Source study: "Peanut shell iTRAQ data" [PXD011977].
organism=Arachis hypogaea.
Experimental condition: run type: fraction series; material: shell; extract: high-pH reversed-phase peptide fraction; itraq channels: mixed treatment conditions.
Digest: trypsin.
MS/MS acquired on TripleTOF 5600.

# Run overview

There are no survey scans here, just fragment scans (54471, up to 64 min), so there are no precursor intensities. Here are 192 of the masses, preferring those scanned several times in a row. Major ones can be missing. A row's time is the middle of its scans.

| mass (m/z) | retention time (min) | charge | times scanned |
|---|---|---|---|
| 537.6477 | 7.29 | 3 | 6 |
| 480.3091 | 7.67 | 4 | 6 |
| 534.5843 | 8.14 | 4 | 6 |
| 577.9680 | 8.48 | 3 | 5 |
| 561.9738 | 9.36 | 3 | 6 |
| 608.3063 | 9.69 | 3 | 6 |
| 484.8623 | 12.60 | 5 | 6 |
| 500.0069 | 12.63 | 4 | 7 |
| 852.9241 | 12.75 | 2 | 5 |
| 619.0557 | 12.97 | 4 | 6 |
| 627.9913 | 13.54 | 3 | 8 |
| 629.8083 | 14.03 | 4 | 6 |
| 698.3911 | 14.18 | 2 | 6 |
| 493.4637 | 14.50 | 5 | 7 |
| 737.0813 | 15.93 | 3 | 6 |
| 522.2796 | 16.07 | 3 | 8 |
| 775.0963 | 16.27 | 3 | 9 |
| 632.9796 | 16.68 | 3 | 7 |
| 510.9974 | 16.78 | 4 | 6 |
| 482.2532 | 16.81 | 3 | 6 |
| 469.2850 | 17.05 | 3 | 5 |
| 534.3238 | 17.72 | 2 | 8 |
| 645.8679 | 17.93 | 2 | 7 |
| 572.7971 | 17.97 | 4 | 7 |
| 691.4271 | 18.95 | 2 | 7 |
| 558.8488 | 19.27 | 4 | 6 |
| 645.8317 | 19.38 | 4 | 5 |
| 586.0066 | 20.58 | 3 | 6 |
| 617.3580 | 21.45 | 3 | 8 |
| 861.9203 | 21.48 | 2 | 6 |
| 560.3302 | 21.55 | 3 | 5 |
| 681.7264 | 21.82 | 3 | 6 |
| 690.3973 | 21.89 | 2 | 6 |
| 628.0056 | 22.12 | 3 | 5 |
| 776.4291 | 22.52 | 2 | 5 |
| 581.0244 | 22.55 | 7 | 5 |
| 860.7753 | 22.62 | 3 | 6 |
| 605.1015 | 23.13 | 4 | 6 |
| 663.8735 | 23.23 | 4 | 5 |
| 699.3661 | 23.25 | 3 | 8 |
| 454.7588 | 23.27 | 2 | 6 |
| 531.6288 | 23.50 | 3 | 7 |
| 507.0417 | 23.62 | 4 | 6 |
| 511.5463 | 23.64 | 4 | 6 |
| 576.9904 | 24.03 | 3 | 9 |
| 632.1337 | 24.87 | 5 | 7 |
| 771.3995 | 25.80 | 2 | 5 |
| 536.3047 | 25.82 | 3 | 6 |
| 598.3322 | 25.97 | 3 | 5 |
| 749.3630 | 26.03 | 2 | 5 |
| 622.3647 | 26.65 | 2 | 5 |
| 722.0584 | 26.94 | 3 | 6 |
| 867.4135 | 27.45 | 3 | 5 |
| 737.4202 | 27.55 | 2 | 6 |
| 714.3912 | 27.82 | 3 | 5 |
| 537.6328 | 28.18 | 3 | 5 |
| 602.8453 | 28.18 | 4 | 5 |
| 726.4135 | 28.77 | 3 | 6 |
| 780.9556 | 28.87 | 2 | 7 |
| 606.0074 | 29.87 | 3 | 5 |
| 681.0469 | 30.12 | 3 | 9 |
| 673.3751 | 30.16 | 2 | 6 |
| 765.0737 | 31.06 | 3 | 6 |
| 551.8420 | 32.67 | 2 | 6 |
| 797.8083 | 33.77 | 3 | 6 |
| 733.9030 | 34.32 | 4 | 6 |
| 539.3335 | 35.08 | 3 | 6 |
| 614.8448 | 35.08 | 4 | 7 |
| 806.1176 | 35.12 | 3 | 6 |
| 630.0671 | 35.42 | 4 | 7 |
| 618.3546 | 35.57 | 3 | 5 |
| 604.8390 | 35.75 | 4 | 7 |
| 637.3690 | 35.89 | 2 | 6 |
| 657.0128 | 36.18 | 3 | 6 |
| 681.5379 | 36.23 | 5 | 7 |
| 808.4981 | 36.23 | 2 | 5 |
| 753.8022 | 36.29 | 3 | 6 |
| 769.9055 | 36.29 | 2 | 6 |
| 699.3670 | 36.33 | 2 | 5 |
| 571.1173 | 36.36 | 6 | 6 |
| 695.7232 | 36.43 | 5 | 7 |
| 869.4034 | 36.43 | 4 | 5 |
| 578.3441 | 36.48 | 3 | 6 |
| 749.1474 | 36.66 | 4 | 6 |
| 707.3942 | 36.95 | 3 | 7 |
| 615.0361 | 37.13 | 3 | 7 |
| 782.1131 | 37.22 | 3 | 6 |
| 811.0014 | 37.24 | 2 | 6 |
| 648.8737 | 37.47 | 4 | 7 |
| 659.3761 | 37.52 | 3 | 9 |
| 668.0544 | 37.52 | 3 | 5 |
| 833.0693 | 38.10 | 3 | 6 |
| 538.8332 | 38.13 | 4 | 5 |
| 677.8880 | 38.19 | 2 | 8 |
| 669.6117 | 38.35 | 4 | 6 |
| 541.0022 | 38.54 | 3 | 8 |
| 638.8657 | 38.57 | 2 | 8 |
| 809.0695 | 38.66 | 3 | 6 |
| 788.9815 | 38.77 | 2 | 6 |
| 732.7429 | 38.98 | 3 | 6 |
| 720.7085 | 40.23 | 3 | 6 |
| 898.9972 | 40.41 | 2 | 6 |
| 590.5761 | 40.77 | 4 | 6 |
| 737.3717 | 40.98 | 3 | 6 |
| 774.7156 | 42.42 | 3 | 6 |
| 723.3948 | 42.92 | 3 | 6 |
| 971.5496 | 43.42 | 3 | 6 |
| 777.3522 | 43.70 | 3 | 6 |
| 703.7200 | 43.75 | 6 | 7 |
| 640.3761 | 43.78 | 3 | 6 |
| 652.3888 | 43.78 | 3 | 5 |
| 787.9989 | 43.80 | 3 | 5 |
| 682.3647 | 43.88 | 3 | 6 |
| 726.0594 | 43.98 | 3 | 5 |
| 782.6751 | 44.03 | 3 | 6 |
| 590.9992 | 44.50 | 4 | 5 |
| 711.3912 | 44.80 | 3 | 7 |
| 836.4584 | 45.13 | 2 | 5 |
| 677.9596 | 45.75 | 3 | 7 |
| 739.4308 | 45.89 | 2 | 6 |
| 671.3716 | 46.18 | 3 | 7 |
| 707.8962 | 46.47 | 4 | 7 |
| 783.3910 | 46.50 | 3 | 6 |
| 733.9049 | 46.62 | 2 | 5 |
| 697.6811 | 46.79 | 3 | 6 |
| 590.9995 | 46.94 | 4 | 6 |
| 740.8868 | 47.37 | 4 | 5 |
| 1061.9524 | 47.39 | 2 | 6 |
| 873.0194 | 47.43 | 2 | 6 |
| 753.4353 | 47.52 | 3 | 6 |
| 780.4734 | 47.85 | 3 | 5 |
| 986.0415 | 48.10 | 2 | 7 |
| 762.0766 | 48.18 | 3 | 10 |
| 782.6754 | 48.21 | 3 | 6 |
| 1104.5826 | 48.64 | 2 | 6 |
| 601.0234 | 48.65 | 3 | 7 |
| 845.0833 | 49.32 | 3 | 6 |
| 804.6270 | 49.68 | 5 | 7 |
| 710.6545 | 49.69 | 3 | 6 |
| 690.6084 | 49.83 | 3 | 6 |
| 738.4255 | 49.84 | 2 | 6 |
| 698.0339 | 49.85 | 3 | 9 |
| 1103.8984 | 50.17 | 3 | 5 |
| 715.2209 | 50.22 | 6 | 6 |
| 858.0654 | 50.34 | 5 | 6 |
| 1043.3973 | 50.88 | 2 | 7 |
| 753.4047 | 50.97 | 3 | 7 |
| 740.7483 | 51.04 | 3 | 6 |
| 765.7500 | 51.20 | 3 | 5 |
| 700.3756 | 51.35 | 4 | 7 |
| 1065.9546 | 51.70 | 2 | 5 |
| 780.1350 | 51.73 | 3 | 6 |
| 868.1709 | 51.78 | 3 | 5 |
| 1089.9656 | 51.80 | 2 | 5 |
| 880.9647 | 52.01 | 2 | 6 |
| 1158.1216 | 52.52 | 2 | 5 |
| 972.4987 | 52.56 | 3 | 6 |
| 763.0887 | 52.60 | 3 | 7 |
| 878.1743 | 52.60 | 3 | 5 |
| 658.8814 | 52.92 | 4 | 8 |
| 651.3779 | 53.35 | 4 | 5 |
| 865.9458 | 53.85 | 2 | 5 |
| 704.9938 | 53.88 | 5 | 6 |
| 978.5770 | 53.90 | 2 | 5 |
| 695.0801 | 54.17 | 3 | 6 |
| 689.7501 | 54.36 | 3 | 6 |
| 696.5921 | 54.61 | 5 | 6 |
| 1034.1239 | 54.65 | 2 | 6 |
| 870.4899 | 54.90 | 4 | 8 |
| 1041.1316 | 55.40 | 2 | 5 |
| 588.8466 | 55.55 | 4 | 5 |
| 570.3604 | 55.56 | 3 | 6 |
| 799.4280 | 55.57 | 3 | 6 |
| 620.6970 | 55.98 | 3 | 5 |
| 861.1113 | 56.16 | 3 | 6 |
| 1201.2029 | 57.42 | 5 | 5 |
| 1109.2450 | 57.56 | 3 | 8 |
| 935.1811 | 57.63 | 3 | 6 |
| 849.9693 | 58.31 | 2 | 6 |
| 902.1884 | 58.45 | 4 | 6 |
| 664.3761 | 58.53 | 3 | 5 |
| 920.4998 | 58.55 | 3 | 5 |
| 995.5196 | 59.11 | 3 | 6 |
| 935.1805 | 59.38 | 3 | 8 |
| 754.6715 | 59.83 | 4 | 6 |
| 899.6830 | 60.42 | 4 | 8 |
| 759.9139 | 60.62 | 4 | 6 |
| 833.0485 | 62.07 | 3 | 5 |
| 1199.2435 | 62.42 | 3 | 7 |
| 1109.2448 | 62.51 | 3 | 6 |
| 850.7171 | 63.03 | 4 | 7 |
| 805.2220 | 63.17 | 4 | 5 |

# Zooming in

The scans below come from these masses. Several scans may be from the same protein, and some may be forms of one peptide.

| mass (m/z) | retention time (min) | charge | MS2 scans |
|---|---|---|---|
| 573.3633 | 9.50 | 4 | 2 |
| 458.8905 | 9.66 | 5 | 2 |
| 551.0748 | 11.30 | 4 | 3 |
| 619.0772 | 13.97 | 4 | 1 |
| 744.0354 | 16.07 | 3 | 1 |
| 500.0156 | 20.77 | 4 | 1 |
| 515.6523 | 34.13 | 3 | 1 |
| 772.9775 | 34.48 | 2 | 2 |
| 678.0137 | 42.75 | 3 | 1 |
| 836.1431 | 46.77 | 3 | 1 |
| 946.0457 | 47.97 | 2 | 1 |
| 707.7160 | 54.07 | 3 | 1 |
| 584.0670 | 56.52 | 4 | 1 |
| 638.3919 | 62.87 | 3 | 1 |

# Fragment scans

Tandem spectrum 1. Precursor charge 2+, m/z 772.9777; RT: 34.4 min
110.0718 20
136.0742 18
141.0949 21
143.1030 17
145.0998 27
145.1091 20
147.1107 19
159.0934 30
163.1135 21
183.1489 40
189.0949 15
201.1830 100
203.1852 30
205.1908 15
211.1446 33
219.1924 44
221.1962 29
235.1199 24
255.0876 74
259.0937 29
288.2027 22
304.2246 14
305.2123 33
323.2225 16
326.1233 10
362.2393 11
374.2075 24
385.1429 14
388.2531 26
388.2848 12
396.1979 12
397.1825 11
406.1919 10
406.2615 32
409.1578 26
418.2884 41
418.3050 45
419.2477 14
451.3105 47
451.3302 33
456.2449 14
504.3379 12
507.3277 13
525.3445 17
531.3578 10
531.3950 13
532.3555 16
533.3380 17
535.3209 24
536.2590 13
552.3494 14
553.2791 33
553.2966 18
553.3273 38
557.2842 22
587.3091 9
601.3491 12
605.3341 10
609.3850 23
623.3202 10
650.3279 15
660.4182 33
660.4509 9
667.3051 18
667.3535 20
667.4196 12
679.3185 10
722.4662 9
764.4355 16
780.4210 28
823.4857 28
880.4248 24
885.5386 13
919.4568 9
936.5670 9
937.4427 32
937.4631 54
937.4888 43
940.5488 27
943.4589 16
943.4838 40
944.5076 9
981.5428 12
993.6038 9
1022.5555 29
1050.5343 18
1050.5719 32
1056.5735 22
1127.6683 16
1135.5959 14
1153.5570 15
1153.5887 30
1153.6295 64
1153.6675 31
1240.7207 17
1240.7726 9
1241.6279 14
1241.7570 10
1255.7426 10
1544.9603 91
Ion assignments:
- y1 +K[iTRAQ8plex], 451.3105
- y3 +GT, 609.3850
- y4 +I, 722.4662
- y5 +Y, 885.5386
- y7 +LE, 1127.6683
- b1 +[iTRAQ8plex]-L, 418.3050
- b3 +LE, 660.4182
- b4 +Y, 823.4857
- b5 +I, 936.5670
- b6 +G, 993.6038
- Y immonium, 136.0742
- whole tag, 305.2123
Rank 1: [iTRAQ8plex]-LLEYIGTK[iTRAQ8plex] (strong, 90%)

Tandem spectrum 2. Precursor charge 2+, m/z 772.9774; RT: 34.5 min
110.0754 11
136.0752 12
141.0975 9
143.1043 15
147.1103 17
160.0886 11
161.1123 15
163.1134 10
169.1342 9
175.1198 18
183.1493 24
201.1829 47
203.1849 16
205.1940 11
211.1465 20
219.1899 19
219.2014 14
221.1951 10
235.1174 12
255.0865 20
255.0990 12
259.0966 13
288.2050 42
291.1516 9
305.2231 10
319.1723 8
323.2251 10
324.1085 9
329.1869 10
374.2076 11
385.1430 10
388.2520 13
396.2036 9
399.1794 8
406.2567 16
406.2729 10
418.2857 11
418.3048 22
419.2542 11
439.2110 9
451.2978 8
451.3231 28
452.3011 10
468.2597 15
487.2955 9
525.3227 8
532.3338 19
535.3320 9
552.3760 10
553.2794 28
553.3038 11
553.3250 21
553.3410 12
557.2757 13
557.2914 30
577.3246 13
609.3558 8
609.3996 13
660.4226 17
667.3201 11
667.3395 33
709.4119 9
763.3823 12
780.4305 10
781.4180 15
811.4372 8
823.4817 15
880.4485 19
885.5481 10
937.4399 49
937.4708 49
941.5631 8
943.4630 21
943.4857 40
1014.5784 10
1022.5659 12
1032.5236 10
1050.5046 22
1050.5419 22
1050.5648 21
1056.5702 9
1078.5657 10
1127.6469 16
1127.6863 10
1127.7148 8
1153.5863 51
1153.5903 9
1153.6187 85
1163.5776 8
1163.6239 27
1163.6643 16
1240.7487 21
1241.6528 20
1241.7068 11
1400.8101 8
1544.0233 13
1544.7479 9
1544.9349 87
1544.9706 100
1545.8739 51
Same precursor as scan 1 and at about the same time. The peaks in common include that scan's b1, b3, b4, y3, y5 and y7.
Ion assignments:
- y1 +K[iTRAQ8plex], 451.3231
- y2 +T, 552.3760
- y3 +G, 609.3996
- y5 +YI, 885.5481
- y6 +E, 1014.5784
- y7 +L, 1127.6469
- b1 +[iTRAQ8plex]-L, 418.3048
- b3 +LE, 660.4226
- b4 +Y, 823.4817
- y2-NH3, 535.3320
- Y immonium, 136.0752
Rank 1: [iTRAQ8plex]-LLEYIGTK[iTRAQ8plex] (strong, 90%)
Probable second peptide in the scan: [iTRAQ8plex]-TFPDDGLLPIYINPHSGR, charge 3, m/z 772.75; its peaks: y1 175.1198, y3 319.1723, y8 943.4857, b7 1050.5419, y9 1056.5702, y10 1153.6187

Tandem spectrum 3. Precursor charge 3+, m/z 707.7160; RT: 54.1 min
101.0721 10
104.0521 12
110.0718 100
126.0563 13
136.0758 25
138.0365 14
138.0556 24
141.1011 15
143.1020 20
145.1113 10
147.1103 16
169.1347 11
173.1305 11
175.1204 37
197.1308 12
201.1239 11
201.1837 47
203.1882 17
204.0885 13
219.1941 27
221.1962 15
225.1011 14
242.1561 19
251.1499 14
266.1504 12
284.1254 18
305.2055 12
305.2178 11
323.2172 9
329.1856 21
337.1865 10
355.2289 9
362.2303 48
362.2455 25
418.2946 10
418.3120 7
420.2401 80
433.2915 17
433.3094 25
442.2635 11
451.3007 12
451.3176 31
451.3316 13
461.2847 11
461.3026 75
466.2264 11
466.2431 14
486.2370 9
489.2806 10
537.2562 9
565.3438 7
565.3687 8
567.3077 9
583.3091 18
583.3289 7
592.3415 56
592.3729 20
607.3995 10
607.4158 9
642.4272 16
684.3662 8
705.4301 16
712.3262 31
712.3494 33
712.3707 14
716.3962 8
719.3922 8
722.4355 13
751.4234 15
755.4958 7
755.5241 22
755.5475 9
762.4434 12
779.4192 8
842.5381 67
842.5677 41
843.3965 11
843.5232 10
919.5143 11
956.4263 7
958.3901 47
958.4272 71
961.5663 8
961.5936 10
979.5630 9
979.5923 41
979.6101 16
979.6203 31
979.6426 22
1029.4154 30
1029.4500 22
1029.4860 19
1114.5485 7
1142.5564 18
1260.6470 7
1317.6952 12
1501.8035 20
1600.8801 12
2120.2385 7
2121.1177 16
Ion assignments:
- y1 +R, 175.1204
- y5, 642.4272
- y6 +L, 755.5241
- y7 +S, 842.5381
- y8 +H, 979.6101
- b1 +[iTRAQ8plex]-D, 420.2401
- b2 +Y, 583.3091
- b3 +E, 712.3494
- b4 +M, 843.3965
- b5 +D, 958.4272
- b6 +A, 1029.4500
- b7 +I, 1142.5564
- y8-H2O, 961.5936
- a3, 684.3662
- a7, 1114.5485
- internal SLQ, 329.1856
- internal HSLQ, 466.2431
- Q immonium, 101.0721
- M immonium, 104.0521
- H immonium, 110.0718
- Y immonium, 136.0758
Rank 1: [iTRAQ8plex]-DYEMDAIHSLQLILR (very strong, 99%)

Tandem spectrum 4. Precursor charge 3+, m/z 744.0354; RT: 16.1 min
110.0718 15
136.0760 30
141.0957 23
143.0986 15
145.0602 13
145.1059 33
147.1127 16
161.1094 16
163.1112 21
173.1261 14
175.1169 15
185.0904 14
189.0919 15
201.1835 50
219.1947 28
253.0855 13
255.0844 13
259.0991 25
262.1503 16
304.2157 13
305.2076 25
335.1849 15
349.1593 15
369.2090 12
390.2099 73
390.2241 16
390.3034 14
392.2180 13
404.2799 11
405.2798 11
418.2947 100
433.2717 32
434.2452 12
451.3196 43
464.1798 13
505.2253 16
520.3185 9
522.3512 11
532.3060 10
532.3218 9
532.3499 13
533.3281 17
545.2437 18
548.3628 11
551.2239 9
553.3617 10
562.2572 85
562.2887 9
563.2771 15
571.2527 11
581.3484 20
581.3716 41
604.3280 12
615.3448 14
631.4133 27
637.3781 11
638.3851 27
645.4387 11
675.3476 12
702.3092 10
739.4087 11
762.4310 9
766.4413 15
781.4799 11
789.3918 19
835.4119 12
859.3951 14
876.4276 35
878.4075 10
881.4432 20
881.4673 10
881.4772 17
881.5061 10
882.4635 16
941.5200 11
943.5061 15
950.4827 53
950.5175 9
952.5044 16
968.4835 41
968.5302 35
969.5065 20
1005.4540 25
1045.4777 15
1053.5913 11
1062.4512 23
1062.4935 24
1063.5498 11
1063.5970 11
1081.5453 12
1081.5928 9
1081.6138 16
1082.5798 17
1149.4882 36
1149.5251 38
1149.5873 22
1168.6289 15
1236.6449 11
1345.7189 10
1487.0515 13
Ion assignments:
- y1 +R, 175.1169
- y2 +S, 262.1503
- y4 +GA, 390.2099
- y6 +GD, 562.2572
- y7 +L, 675.3476
- y8 +N, 789.3918
- y9 +S, 876.4276
- y10 +E, 1005.4540
- y11 +G, 1062.4935
- y12 +S, 1149.5251
- b1 +[iTRAQ8plex]-I, 418.2947
- b2 +Y, 581.3716
- b3 +G, 638.3851
- b4 +Q, 766.4413
- b5 +D, 881.4673
- b6 +S, 968.4835
- b7 +I, 1081.5928
- b8 +S, 1168.6289
- y9-NH3, 859.3951
- b6-H2O, 950.4827
- a1, 390.3034
- a2, 553.3617
- a7, 1053.5913
- internal YGQD, 464.1798
- Y immonium, 136.0760
Rank 1: [iTRAQ8plex]-IYGQDSISGESNLGDGASR (very strong, 99%)

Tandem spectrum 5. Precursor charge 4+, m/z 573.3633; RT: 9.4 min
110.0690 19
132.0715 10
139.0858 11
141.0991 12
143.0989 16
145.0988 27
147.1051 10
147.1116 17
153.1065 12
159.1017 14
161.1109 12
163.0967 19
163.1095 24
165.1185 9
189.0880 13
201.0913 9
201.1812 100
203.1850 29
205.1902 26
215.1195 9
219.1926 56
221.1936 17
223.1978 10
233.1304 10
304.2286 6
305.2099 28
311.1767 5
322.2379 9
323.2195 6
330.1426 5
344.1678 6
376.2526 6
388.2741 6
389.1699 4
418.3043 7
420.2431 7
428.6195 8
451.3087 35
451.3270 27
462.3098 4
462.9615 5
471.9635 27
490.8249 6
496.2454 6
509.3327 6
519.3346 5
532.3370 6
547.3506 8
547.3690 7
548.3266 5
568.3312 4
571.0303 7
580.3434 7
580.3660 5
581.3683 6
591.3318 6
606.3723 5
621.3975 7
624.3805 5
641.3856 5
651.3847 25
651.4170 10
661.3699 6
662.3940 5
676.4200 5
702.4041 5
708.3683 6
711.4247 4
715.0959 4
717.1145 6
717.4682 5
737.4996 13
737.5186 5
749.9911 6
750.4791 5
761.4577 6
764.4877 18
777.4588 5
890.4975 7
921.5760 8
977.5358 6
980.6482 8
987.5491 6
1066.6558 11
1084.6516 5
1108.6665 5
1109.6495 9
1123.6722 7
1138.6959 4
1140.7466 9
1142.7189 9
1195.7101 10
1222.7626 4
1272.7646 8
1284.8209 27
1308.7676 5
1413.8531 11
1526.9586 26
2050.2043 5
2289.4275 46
Ion assignments:
- y1 +K[iTRAQ8plex], 451.3270
- y2 +E, 580.3660
- y3 +A, 651.3847
- y4 +I, 764.4877
- y8++, 777.4588
- b1 +[iTRAQ8plex]-K[iTRAQ8plex], 737.5186
- b3 +K[iTRAQ8plex]D, 1284.8209
- b4 +E, 1413.8531
- b4+++, 471.9635
- b5 +I, 1526.9586
- b6+++ +I, 547.3506
- b7+++ +A, 571.0303
- whole tag, 305.2099
Rank 1: [iTRAQ8plex]-K[iTRAQ8plex]K[iTRAQ8plex]DEIIAEK[iTRAQ8plex] (strong, 90%)

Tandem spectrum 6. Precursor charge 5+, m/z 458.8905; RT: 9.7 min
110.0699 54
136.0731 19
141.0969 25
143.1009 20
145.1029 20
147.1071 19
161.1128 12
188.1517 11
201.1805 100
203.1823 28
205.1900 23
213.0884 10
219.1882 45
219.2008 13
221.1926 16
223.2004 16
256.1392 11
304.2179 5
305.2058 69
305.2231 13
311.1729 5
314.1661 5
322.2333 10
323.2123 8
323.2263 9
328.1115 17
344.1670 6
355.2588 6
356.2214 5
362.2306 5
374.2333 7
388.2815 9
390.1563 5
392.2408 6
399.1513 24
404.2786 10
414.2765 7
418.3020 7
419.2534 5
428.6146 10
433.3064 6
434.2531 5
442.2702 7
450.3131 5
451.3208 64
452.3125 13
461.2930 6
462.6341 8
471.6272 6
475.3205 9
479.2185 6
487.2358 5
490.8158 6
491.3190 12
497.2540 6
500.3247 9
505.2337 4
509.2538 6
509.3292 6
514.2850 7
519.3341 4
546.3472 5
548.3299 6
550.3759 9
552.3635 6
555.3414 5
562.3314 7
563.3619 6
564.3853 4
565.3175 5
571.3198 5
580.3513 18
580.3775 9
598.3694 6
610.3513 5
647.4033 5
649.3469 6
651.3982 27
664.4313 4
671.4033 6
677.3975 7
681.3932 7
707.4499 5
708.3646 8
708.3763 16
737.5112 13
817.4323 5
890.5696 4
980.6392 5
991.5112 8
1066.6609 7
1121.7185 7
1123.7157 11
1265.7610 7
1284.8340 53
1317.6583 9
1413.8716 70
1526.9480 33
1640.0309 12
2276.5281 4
Same neutral mass as scan 5, in a different charge state and at about the same time. Shared peaks include scan 5's b1, b3, b4, b5, y1 and y3.
Ion assignments:
- y1 +K[iTRAQ8plex], 451.3208
- y2 +E, 580.3513
- y3 +A, 651.3982
- b1 +[iTRAQ8plex]-K[iTRAQ8plex], 737.5112
- b3 +K[iTRAQ8plex]D, 1284.8340
- b4 +E, 1413.8716
- b4++, 707.4499
- b5 +I, 1526.9480
- b6 +I, 1640.0309
- y1-H2O, 433.3064
- y4-NH3++, 374.2333
Rank 1: [iTRAQ8plex]-K[iTRAQ8plex]K[iTRAQ8plex]DEIIAEK[iTRAQ8plex] (very strong, 99%)

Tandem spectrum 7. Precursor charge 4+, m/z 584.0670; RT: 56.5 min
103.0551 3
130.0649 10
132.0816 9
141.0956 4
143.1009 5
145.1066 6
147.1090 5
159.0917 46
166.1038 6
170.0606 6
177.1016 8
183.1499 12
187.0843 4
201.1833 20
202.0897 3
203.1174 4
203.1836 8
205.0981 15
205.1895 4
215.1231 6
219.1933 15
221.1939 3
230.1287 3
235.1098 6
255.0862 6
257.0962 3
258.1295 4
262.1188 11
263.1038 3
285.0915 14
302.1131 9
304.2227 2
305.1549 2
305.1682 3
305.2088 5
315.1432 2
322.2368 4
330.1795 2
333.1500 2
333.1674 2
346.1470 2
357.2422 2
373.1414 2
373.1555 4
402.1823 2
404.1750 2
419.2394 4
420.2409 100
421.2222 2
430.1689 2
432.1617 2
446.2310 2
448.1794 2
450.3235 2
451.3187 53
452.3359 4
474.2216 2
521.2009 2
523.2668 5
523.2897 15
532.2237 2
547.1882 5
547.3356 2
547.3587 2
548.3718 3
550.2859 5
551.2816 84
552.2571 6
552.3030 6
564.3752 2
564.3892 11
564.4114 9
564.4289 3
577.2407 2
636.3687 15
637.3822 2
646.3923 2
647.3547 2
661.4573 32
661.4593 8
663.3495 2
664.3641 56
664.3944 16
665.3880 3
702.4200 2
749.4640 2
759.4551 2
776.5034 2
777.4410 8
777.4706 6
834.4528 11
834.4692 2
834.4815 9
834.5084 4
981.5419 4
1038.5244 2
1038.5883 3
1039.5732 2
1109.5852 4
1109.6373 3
Ion assignments:
- y1 +K[iTRAQ8plex], 451.3187
- y2 +L, 564.4114
- y3 +P, 661.4573
- y6 +DFD, 1038.5883
- b1 +[iTRAQ8plex]-D, 420.2409
- b2 +M, 551.2816
- b3 +I, 664.3641
- b4 +I, 777.4410
- b5 +G, 834.4692
- b6 +F, 981.5419
- b8 +GA, 1109.5852
- y4-NH3, 759.4551
- a2, 523.2897
- a3, 636.3687
- internal GF-CO, 177.1016
- internal GF, 205.0981
- internal DF-CO, 235.1098
- internal GFG, 262.1188
- internal DF, 263.1038
- internal WD, 302.1131
- internal GAW, 315.1432
- W immonium, 159.0917
Rank 1: [iTRAQ8plex]-DMIIGFGAWDFDPLK[iTRAQ8plex] (very strong, 99%)

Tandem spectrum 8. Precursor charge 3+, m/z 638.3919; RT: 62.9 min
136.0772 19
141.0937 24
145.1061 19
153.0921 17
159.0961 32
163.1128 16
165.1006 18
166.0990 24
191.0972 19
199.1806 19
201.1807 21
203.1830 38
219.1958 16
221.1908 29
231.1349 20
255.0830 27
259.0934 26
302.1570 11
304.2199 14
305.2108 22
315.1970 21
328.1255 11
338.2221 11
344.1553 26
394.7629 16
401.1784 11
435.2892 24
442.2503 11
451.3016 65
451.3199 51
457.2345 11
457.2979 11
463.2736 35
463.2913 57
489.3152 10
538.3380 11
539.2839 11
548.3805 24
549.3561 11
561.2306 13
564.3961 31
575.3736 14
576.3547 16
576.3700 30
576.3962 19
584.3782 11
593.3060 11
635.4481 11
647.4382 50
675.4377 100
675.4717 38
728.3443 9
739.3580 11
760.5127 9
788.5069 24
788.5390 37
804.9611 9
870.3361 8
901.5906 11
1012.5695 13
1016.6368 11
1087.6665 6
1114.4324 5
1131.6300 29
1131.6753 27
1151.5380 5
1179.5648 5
Ion assignments: none
Rank 1: unidentified

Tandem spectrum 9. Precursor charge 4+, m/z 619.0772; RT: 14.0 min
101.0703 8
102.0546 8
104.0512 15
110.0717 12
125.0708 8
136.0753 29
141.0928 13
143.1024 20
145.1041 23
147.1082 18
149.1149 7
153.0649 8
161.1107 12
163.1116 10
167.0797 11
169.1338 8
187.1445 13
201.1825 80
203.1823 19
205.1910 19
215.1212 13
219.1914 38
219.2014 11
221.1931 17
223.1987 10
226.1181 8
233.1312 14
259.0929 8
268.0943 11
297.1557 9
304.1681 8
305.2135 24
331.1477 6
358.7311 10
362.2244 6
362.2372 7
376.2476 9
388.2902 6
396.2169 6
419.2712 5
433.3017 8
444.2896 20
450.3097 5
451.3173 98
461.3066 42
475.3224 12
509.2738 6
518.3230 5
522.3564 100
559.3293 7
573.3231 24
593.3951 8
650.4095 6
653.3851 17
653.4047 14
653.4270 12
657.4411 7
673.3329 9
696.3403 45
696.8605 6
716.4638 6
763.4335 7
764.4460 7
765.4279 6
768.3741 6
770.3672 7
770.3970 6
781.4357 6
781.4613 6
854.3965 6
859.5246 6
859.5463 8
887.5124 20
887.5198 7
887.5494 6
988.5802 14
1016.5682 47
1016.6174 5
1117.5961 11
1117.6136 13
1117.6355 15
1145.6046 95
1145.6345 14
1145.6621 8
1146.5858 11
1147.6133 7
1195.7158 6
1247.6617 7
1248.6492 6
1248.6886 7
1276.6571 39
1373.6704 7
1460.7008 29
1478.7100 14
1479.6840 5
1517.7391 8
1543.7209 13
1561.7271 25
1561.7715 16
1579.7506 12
Ion assignments:
- y1 +K[iTRAQ8plex], 451.3173
- y2 +A, 522.3564
- y3 +M, 653.4047
- y4 +Q, 781.4613
- b1 +[iTRAQ8plex]-R, 461.3066
- b3 +PV, 657.4411
- b5 +TE, 887.5198
- b6 +E, 1016.5682
- b7 +E, 1145.6046
- b8 +M, 1276.6571
- b9++ +N[Deamidated], 696.3403
- b10 +S, 1478.7100
- b11 +T, 1579.7506
- b9-H2O, 1373.6704
- b10-H2O, 1460.7008
- b11-H2O, 1561.7271
- a5, 859.5246
- a7, 1117.6136
- a8, 1248.6492
- Q immonium, 101.0703
- E immonium, 102.0546
- M immonium, 104.0512
- whole tag, 305.2135
Rank 1: [iTRAQ8plex]-RPVTEEEMN[Deamidated]STLQMAK[iTRAQ8plex] (very strong, 98%)

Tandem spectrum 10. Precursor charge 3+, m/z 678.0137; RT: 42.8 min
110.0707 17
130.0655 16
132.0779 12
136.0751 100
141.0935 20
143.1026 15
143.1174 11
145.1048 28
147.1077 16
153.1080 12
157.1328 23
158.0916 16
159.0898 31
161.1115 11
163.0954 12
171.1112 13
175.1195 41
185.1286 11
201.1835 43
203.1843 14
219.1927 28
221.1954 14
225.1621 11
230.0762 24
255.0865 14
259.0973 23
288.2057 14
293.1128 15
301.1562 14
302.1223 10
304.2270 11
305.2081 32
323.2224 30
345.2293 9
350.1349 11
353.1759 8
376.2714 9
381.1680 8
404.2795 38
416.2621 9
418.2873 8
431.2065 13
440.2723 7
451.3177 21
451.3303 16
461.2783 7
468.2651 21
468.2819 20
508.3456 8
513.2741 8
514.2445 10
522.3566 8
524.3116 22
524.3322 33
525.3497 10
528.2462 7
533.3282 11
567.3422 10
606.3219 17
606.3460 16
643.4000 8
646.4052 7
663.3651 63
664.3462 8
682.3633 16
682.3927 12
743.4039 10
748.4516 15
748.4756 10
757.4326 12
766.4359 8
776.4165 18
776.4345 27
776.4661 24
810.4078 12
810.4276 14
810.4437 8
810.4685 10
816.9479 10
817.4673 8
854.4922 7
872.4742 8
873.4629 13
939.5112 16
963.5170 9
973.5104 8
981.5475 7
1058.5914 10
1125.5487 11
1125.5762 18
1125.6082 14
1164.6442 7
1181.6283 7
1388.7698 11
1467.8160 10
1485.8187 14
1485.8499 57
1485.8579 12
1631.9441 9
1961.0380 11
Ion assignments:
- y1 +R, 175.1195
- y3 +LG, 345.2293
- y4 +A, 416.2621
- y6 +LN, 643.4000
- y7 +N, 757.4326
- y8 +D, 872.4742
- b1 +[iTRAQ8plex]-Y, 468.2819
- b2 +V, 567.3422
- b3 +D, 682.3633
- b4 +Q, 810.4276
- b5 +Y, 973.5104
- y1-NH3, 158.0916
- y5-NH3, 513.2741
- a1, 440.2723
- Y immonium, 136.0751
- W immonium, 159.0898
Rank 1: [iTRAQ8plex]-YVDQYWDNLNALGR isolated at M+1 (very strong, 98%)

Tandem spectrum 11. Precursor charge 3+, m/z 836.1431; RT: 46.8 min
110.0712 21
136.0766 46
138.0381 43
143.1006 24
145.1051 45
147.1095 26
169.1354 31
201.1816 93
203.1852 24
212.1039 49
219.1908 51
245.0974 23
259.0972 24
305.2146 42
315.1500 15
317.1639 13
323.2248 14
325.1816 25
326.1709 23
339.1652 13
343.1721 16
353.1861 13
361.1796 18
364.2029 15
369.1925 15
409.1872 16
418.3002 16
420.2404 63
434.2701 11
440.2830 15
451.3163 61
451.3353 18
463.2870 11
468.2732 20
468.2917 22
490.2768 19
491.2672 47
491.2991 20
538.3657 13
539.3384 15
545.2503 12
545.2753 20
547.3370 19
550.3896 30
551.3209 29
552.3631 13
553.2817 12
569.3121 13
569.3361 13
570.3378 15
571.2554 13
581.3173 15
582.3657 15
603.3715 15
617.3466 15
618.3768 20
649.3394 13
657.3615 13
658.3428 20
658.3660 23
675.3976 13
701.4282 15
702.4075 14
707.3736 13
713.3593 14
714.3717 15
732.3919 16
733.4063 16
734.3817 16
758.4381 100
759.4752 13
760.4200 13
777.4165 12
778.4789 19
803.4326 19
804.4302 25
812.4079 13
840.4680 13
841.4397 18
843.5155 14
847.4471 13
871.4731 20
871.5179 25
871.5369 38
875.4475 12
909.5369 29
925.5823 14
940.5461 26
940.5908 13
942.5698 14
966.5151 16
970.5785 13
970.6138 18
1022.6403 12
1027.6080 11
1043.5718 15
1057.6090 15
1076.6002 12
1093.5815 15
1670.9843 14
Ion assignments:
- y1 +K[iTRAQ8plex], 451.3163
- y2 +V, 550.3896
- y5 +MDL, 909.5369
- y6 +I, 1022.6403
- b1 +[iTRAQ8plex]-D, 420.2404
- b2 +A, 491.2672
- b5 +PLG, 758.4381
- b6 +I, 871.5179
- b7 +V, 970.5785
- b8 +S, 1057.6090
- a2, 463.2870
- whole tag, 305.2146
Rank 1: [iTRAQ8plex]-DAPLGIVSQSPNIMDLVK[iTRAQ8plex] isolated at M+1 (weak, 50%) / [iTRAQ8plex]-DAPLGIVSQSPN[Deamidated]IMDLVK[iTRAQ8plex] (weak, 40%) / [iTRAQ8plex]-DAPLGIVSQ[Deamidated]SPNIMDLVK[iTRAQ8plex] (very weak, 10%)
Either deamidation, or the instrument picked a heavier isotope.

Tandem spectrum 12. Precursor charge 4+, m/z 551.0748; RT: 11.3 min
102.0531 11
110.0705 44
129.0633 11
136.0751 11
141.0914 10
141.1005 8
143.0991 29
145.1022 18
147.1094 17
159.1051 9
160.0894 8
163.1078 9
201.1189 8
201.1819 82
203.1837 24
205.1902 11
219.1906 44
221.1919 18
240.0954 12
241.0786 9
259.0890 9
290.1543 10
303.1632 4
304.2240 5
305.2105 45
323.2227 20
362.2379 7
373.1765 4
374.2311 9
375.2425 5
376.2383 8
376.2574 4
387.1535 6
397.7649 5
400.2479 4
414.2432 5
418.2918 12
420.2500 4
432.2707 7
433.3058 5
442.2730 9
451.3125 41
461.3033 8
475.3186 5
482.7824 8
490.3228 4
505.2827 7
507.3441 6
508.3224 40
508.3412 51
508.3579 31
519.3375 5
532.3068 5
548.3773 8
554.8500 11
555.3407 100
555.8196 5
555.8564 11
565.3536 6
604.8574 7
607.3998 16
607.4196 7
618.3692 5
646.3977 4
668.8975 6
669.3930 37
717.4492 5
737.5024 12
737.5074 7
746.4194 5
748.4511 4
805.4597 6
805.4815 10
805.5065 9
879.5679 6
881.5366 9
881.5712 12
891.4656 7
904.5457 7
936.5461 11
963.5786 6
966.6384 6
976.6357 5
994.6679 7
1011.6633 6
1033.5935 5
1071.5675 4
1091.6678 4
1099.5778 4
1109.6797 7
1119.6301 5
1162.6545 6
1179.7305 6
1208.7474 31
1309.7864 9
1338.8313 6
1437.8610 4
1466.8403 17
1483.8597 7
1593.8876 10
Ion assignments:
- y1 +K[iTRAQ8plex], 451.3125
- y2 +G, 508.3412
- y3 +V, 607.3998
- b1 +[iTRAQ8plex]-K[iTRAQ8plex], 737.5074
- b2++ +G, 397.7649
- b3 +S, 881.5712
- b4 +L, 994.6679
- b5 +D, 1109.6797
- b5++, 555.3407
- b6 +V, 1208.7474
- b7++ +E, 669.3930
- b8 +E, 1466.8403
- y1-H2O, 433.3058
- b4-H2O, 976.6357
- b5-H2O, 1091.6678
- internal EEQ, 387.1535
- whole tag, 305.2105
Rank 1: [iTRAQ8plex]-K[iTRAQ8plex]GSLDVEEQVGK[iTRAQ8plex] (very strong, 99%)

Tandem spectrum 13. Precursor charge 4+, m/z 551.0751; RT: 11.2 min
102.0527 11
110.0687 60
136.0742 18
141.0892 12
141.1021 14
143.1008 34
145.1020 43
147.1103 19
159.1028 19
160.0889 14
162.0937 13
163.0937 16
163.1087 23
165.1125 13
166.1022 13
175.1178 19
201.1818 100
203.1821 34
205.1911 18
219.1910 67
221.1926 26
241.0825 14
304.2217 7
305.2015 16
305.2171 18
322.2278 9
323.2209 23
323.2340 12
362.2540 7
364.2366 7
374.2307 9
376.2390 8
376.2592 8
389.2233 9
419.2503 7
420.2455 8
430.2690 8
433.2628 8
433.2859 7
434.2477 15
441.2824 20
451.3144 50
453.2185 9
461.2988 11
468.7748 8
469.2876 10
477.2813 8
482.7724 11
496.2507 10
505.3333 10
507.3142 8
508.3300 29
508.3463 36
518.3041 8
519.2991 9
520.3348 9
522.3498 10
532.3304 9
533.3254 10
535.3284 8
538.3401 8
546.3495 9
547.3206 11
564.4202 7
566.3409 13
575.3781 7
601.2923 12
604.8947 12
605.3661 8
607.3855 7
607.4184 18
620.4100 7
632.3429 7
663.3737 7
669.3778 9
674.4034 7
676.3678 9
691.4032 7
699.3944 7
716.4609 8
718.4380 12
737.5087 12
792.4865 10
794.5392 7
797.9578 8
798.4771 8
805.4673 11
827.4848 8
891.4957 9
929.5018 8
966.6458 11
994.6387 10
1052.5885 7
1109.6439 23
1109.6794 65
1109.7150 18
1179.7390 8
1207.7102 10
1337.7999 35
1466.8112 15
The same precursor as scan 12 and at about the same time. Shared peaks include scan 12's b1, b5, b8, y1 and y2.
Ion assignments:
- y1 +K[iTRAQ8plex], 451.3144
- y2 +G, 508.3463
- y3 +V, 607.4184
- b1 +[iTRAQ8plex]-K[iTRAQ8plex], 737.5087
- b2 +G, 794.5392
- b3++ +S, 441.2824
- b4 +L, 994.6387
- b5 +D, 1109.6794
- b7 +VE, 1337.7999
- b8 +E, 1466.8112
- b9++ +Q, 797.9578
- y4-NH3, 718.4380
Rank 1: [iTRAQ8plex]-K[iTRAQ8plex]GSLDVEEQVGK[iTRAQ8plex] (very strong, 99%)

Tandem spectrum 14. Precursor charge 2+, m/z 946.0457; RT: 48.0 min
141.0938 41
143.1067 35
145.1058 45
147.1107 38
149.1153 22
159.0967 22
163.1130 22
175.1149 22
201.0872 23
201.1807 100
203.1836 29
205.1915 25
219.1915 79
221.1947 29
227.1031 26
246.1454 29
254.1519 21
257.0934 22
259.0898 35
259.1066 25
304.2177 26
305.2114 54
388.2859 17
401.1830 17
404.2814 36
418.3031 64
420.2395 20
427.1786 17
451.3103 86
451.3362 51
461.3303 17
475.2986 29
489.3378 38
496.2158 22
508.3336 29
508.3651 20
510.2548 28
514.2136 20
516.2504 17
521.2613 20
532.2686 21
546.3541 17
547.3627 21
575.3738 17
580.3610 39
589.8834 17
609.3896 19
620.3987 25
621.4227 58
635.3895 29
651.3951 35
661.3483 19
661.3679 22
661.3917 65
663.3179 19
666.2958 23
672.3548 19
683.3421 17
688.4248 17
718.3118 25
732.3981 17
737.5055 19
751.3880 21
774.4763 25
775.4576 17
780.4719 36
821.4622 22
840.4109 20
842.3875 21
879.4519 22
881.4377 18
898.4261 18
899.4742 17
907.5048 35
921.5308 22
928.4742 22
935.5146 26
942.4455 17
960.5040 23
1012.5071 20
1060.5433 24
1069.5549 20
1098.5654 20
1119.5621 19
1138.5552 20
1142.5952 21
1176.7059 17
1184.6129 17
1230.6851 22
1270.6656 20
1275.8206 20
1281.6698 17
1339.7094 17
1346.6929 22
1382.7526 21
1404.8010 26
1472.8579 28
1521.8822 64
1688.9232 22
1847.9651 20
Ion assignments:
- y1 +K[iTRAQ8plex], 451.3103
- y2 +G, 508.3336
- y3 +I, 621.4227
- y8, 1230.6851
- b1 +[iTRAQ8plex]-L, 418.3031
- b2 +A, 489.3378
- b3 +G, 546.3541
- b4 +N[Deamidated], 661.3917
- b5 +L, 774.4763
- b6 +F, 921.5308
- b9 +SFD, 1270.6656
- a2, 461.3303
- whole tag, 305.2114
Rank 1: [iTRAQ8plex]-LAGN[Deamidated]LFSFDIGK[iTRAQ8plex] (very strong, 99%)

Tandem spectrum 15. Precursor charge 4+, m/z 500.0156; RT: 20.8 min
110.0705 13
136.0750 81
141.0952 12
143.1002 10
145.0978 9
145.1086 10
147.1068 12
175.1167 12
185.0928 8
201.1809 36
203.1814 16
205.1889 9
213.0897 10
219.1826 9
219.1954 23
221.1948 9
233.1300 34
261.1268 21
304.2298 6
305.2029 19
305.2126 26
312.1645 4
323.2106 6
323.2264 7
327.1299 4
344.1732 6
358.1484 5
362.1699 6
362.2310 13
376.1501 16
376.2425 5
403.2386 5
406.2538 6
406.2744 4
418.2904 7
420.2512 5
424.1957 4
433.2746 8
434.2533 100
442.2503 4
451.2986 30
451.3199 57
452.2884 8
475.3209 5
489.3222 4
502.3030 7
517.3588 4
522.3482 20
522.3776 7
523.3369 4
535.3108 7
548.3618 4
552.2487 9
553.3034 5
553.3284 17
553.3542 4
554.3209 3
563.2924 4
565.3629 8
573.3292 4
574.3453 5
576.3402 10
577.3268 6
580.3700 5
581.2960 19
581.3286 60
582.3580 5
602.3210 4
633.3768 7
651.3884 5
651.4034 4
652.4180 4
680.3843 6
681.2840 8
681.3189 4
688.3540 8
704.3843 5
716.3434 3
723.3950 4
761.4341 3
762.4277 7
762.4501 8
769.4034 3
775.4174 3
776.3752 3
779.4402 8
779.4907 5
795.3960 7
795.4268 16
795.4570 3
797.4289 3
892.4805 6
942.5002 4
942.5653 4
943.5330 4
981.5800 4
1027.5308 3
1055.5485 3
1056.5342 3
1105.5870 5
Ion assignments:
- y1 +K[iTRAQ8plex], 451.3199
- y2 +A, 522.3482
- y3 +E, 651.4034
- y6 +YYQ, 1105.5870
- y6++, 553.3034
- b1 +[iTRAQ8plex]-E, 434.2533
- b2 +F, 581.3286
- b3 +V, 680.3843
- b4 +D, 795.4268
- b5 +P, 892.4805
- b6 +Y, 1055.5485
- y3-H2O, 633.3768
- y4-H2O, 761.4341
- y4-NH3, 762.4277
- a1, 406.2538
- a2, 553.3284
- internal PYYQ, 552.2487
- Y immonium, 136.0750
- whole tag, 305.2126
Rank 1: [iTRAQ8plex]-EFVDPYYQEAK[iTRAQ8plex] (very strong, 99%)

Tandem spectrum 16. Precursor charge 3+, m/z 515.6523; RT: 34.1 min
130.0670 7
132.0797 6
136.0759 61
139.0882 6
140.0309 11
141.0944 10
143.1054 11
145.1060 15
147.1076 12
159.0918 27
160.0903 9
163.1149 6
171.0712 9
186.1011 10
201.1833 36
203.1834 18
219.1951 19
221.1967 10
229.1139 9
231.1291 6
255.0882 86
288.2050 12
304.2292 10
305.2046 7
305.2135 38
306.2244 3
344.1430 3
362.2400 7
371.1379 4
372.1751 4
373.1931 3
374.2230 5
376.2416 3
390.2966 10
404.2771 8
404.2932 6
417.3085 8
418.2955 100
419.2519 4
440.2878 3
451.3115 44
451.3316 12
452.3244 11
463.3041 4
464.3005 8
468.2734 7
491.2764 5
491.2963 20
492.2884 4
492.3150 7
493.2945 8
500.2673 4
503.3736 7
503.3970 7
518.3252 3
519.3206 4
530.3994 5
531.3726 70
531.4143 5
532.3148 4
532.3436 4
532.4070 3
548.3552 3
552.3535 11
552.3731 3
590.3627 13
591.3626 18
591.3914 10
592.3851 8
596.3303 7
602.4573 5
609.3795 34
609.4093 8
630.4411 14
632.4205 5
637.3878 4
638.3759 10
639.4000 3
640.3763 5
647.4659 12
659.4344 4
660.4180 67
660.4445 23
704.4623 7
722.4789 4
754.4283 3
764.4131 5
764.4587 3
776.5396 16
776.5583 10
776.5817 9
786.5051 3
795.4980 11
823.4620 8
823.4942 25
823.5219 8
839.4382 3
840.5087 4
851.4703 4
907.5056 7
The same neutral mass as scan 2, in a different charge state and at about the same time. The peaks in common include that scan's b1, b3, b4, y1 and y2.
Ion assignments:
- y1 +K[iTRAQ8plex], 451.3115
- y2 +T, 552.3731
- y3 +G, 609.3795
- y4 +I, 722.4789
- b1 +[iTRAQ8plex]-L, 418.2955
- b2 +L, 531.3726
- b3 +E, 660.4180
- b4 +Y, 823.4942
- y3-H2O, 591.3626
- y4-H2O, 704.4623
- a1, 390.2966
- a2, 503.3736
- a3, 632.4205
- Y immonium, 136.0759
- whole tag, 305.2135
Rank 1: [iTRAQ8plex]-LLEYIGTK[iTRAQ8plex] (very strong, 99%)

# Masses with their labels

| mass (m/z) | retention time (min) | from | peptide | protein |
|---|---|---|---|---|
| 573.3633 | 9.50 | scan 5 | [iTRAQ8plex]-K[iTRAQ8plex]K[iTRAQ8plex]DEIIAEK[iTRAQ8plex] | Uncharacterized protein (A0A445B455) |
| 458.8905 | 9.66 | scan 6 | [iTRAQ8plex]-K[iTRAQ8plex]K[iTRAQ8plex]DEIIAEK[iTRAQ8plex] | Uncharacterized protein (A0A445B455) |
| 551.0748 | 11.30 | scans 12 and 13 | [iTRAQ8plex]-K[iTRAQ8plex]GSLDVEEQVGK[iTRAQ8plex] | Uncharacterized protein (A0A445B455) |
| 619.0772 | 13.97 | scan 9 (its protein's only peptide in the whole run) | [iTRAQ8plex]-RPVTEEEMN[Deamidated]STLQMAK[iTRAQ8plex] | B3 domain-containing protein (A0A444YWI1) (rests on one peptide) |
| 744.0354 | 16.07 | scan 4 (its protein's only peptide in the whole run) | [iTRAQ8plex]-IYGQDSISGESNLGDGASR | Uncharacterized protein (A0A445CPR9) (rests on one peptide) |
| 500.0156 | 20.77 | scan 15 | [iTRAQ8plex]-EFVDPYYQEAK[iTRAQ8plex] | Uncharacterized protein (A0A445B455) |
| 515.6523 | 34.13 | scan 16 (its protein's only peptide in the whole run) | [iTRAQ8plex]-LLEYIGTK[iTRAQ8plex] | FAD/NAD(P)-binding domain-containing protein (A0A445E1J5) (rests on one peptide) |
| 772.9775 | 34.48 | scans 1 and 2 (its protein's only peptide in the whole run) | [iTRAQ8plex]-LLEYIGTK[iTRAQ8plex] | FAD/NAD(P)-binding domain-containing protein (A0A445E1J5) (rests on one peptide) |
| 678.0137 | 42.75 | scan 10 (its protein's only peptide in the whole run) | [iTRAQ8plex]-YVDQYWDNLNALGR isolated at M+1 | Auxin transport protein BIG (A0A444WN27) (rests on one peptide) |
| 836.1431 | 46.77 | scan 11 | [iTRAQ8plex]-DAPLGIVSQSPNIMDLVK[iTRAQ8plex] isolated at M+1 (uncertain) | Phytochrome (A0A444XJ09) |
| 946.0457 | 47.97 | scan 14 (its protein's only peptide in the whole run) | [iTRAQ8plex]-LAGN[Deamidated]LFSFDIGK[iTRAQ8plex] | Leucine-rich repeat-containing N-terminal plant-type domain-containing protein (A0A445DMD2) (rests on one peptide) |
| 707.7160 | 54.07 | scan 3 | [iTRAQ8plex]-DYEMDAIHSLQLILR | Phytochrome (A0A444XJ09) |
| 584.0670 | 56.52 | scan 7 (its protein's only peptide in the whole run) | [iTRAQ8plex]-DMIIGFGAWDFDPLK[iTRAQ8plex] | AB hydrolase-1 domain-containing protein (A0A444YB73) (rests on one peptide) |
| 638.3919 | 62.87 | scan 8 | not assigned | - |

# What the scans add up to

- Scans 3 and 11: 2 peptides of Phytochrome (Ahy_B09g096187, A0A444XJ09). These scans cover residues 426-443 and 569-583 of its 1125 residues.
- Scans 5, 6, 12, 13 and 15: 3 peptides of Uncharacterized protein (Ahy_A10g048048, A0A445B455). These scans cover residues 81-89, 113-124 and 323-333 of its 459 residues.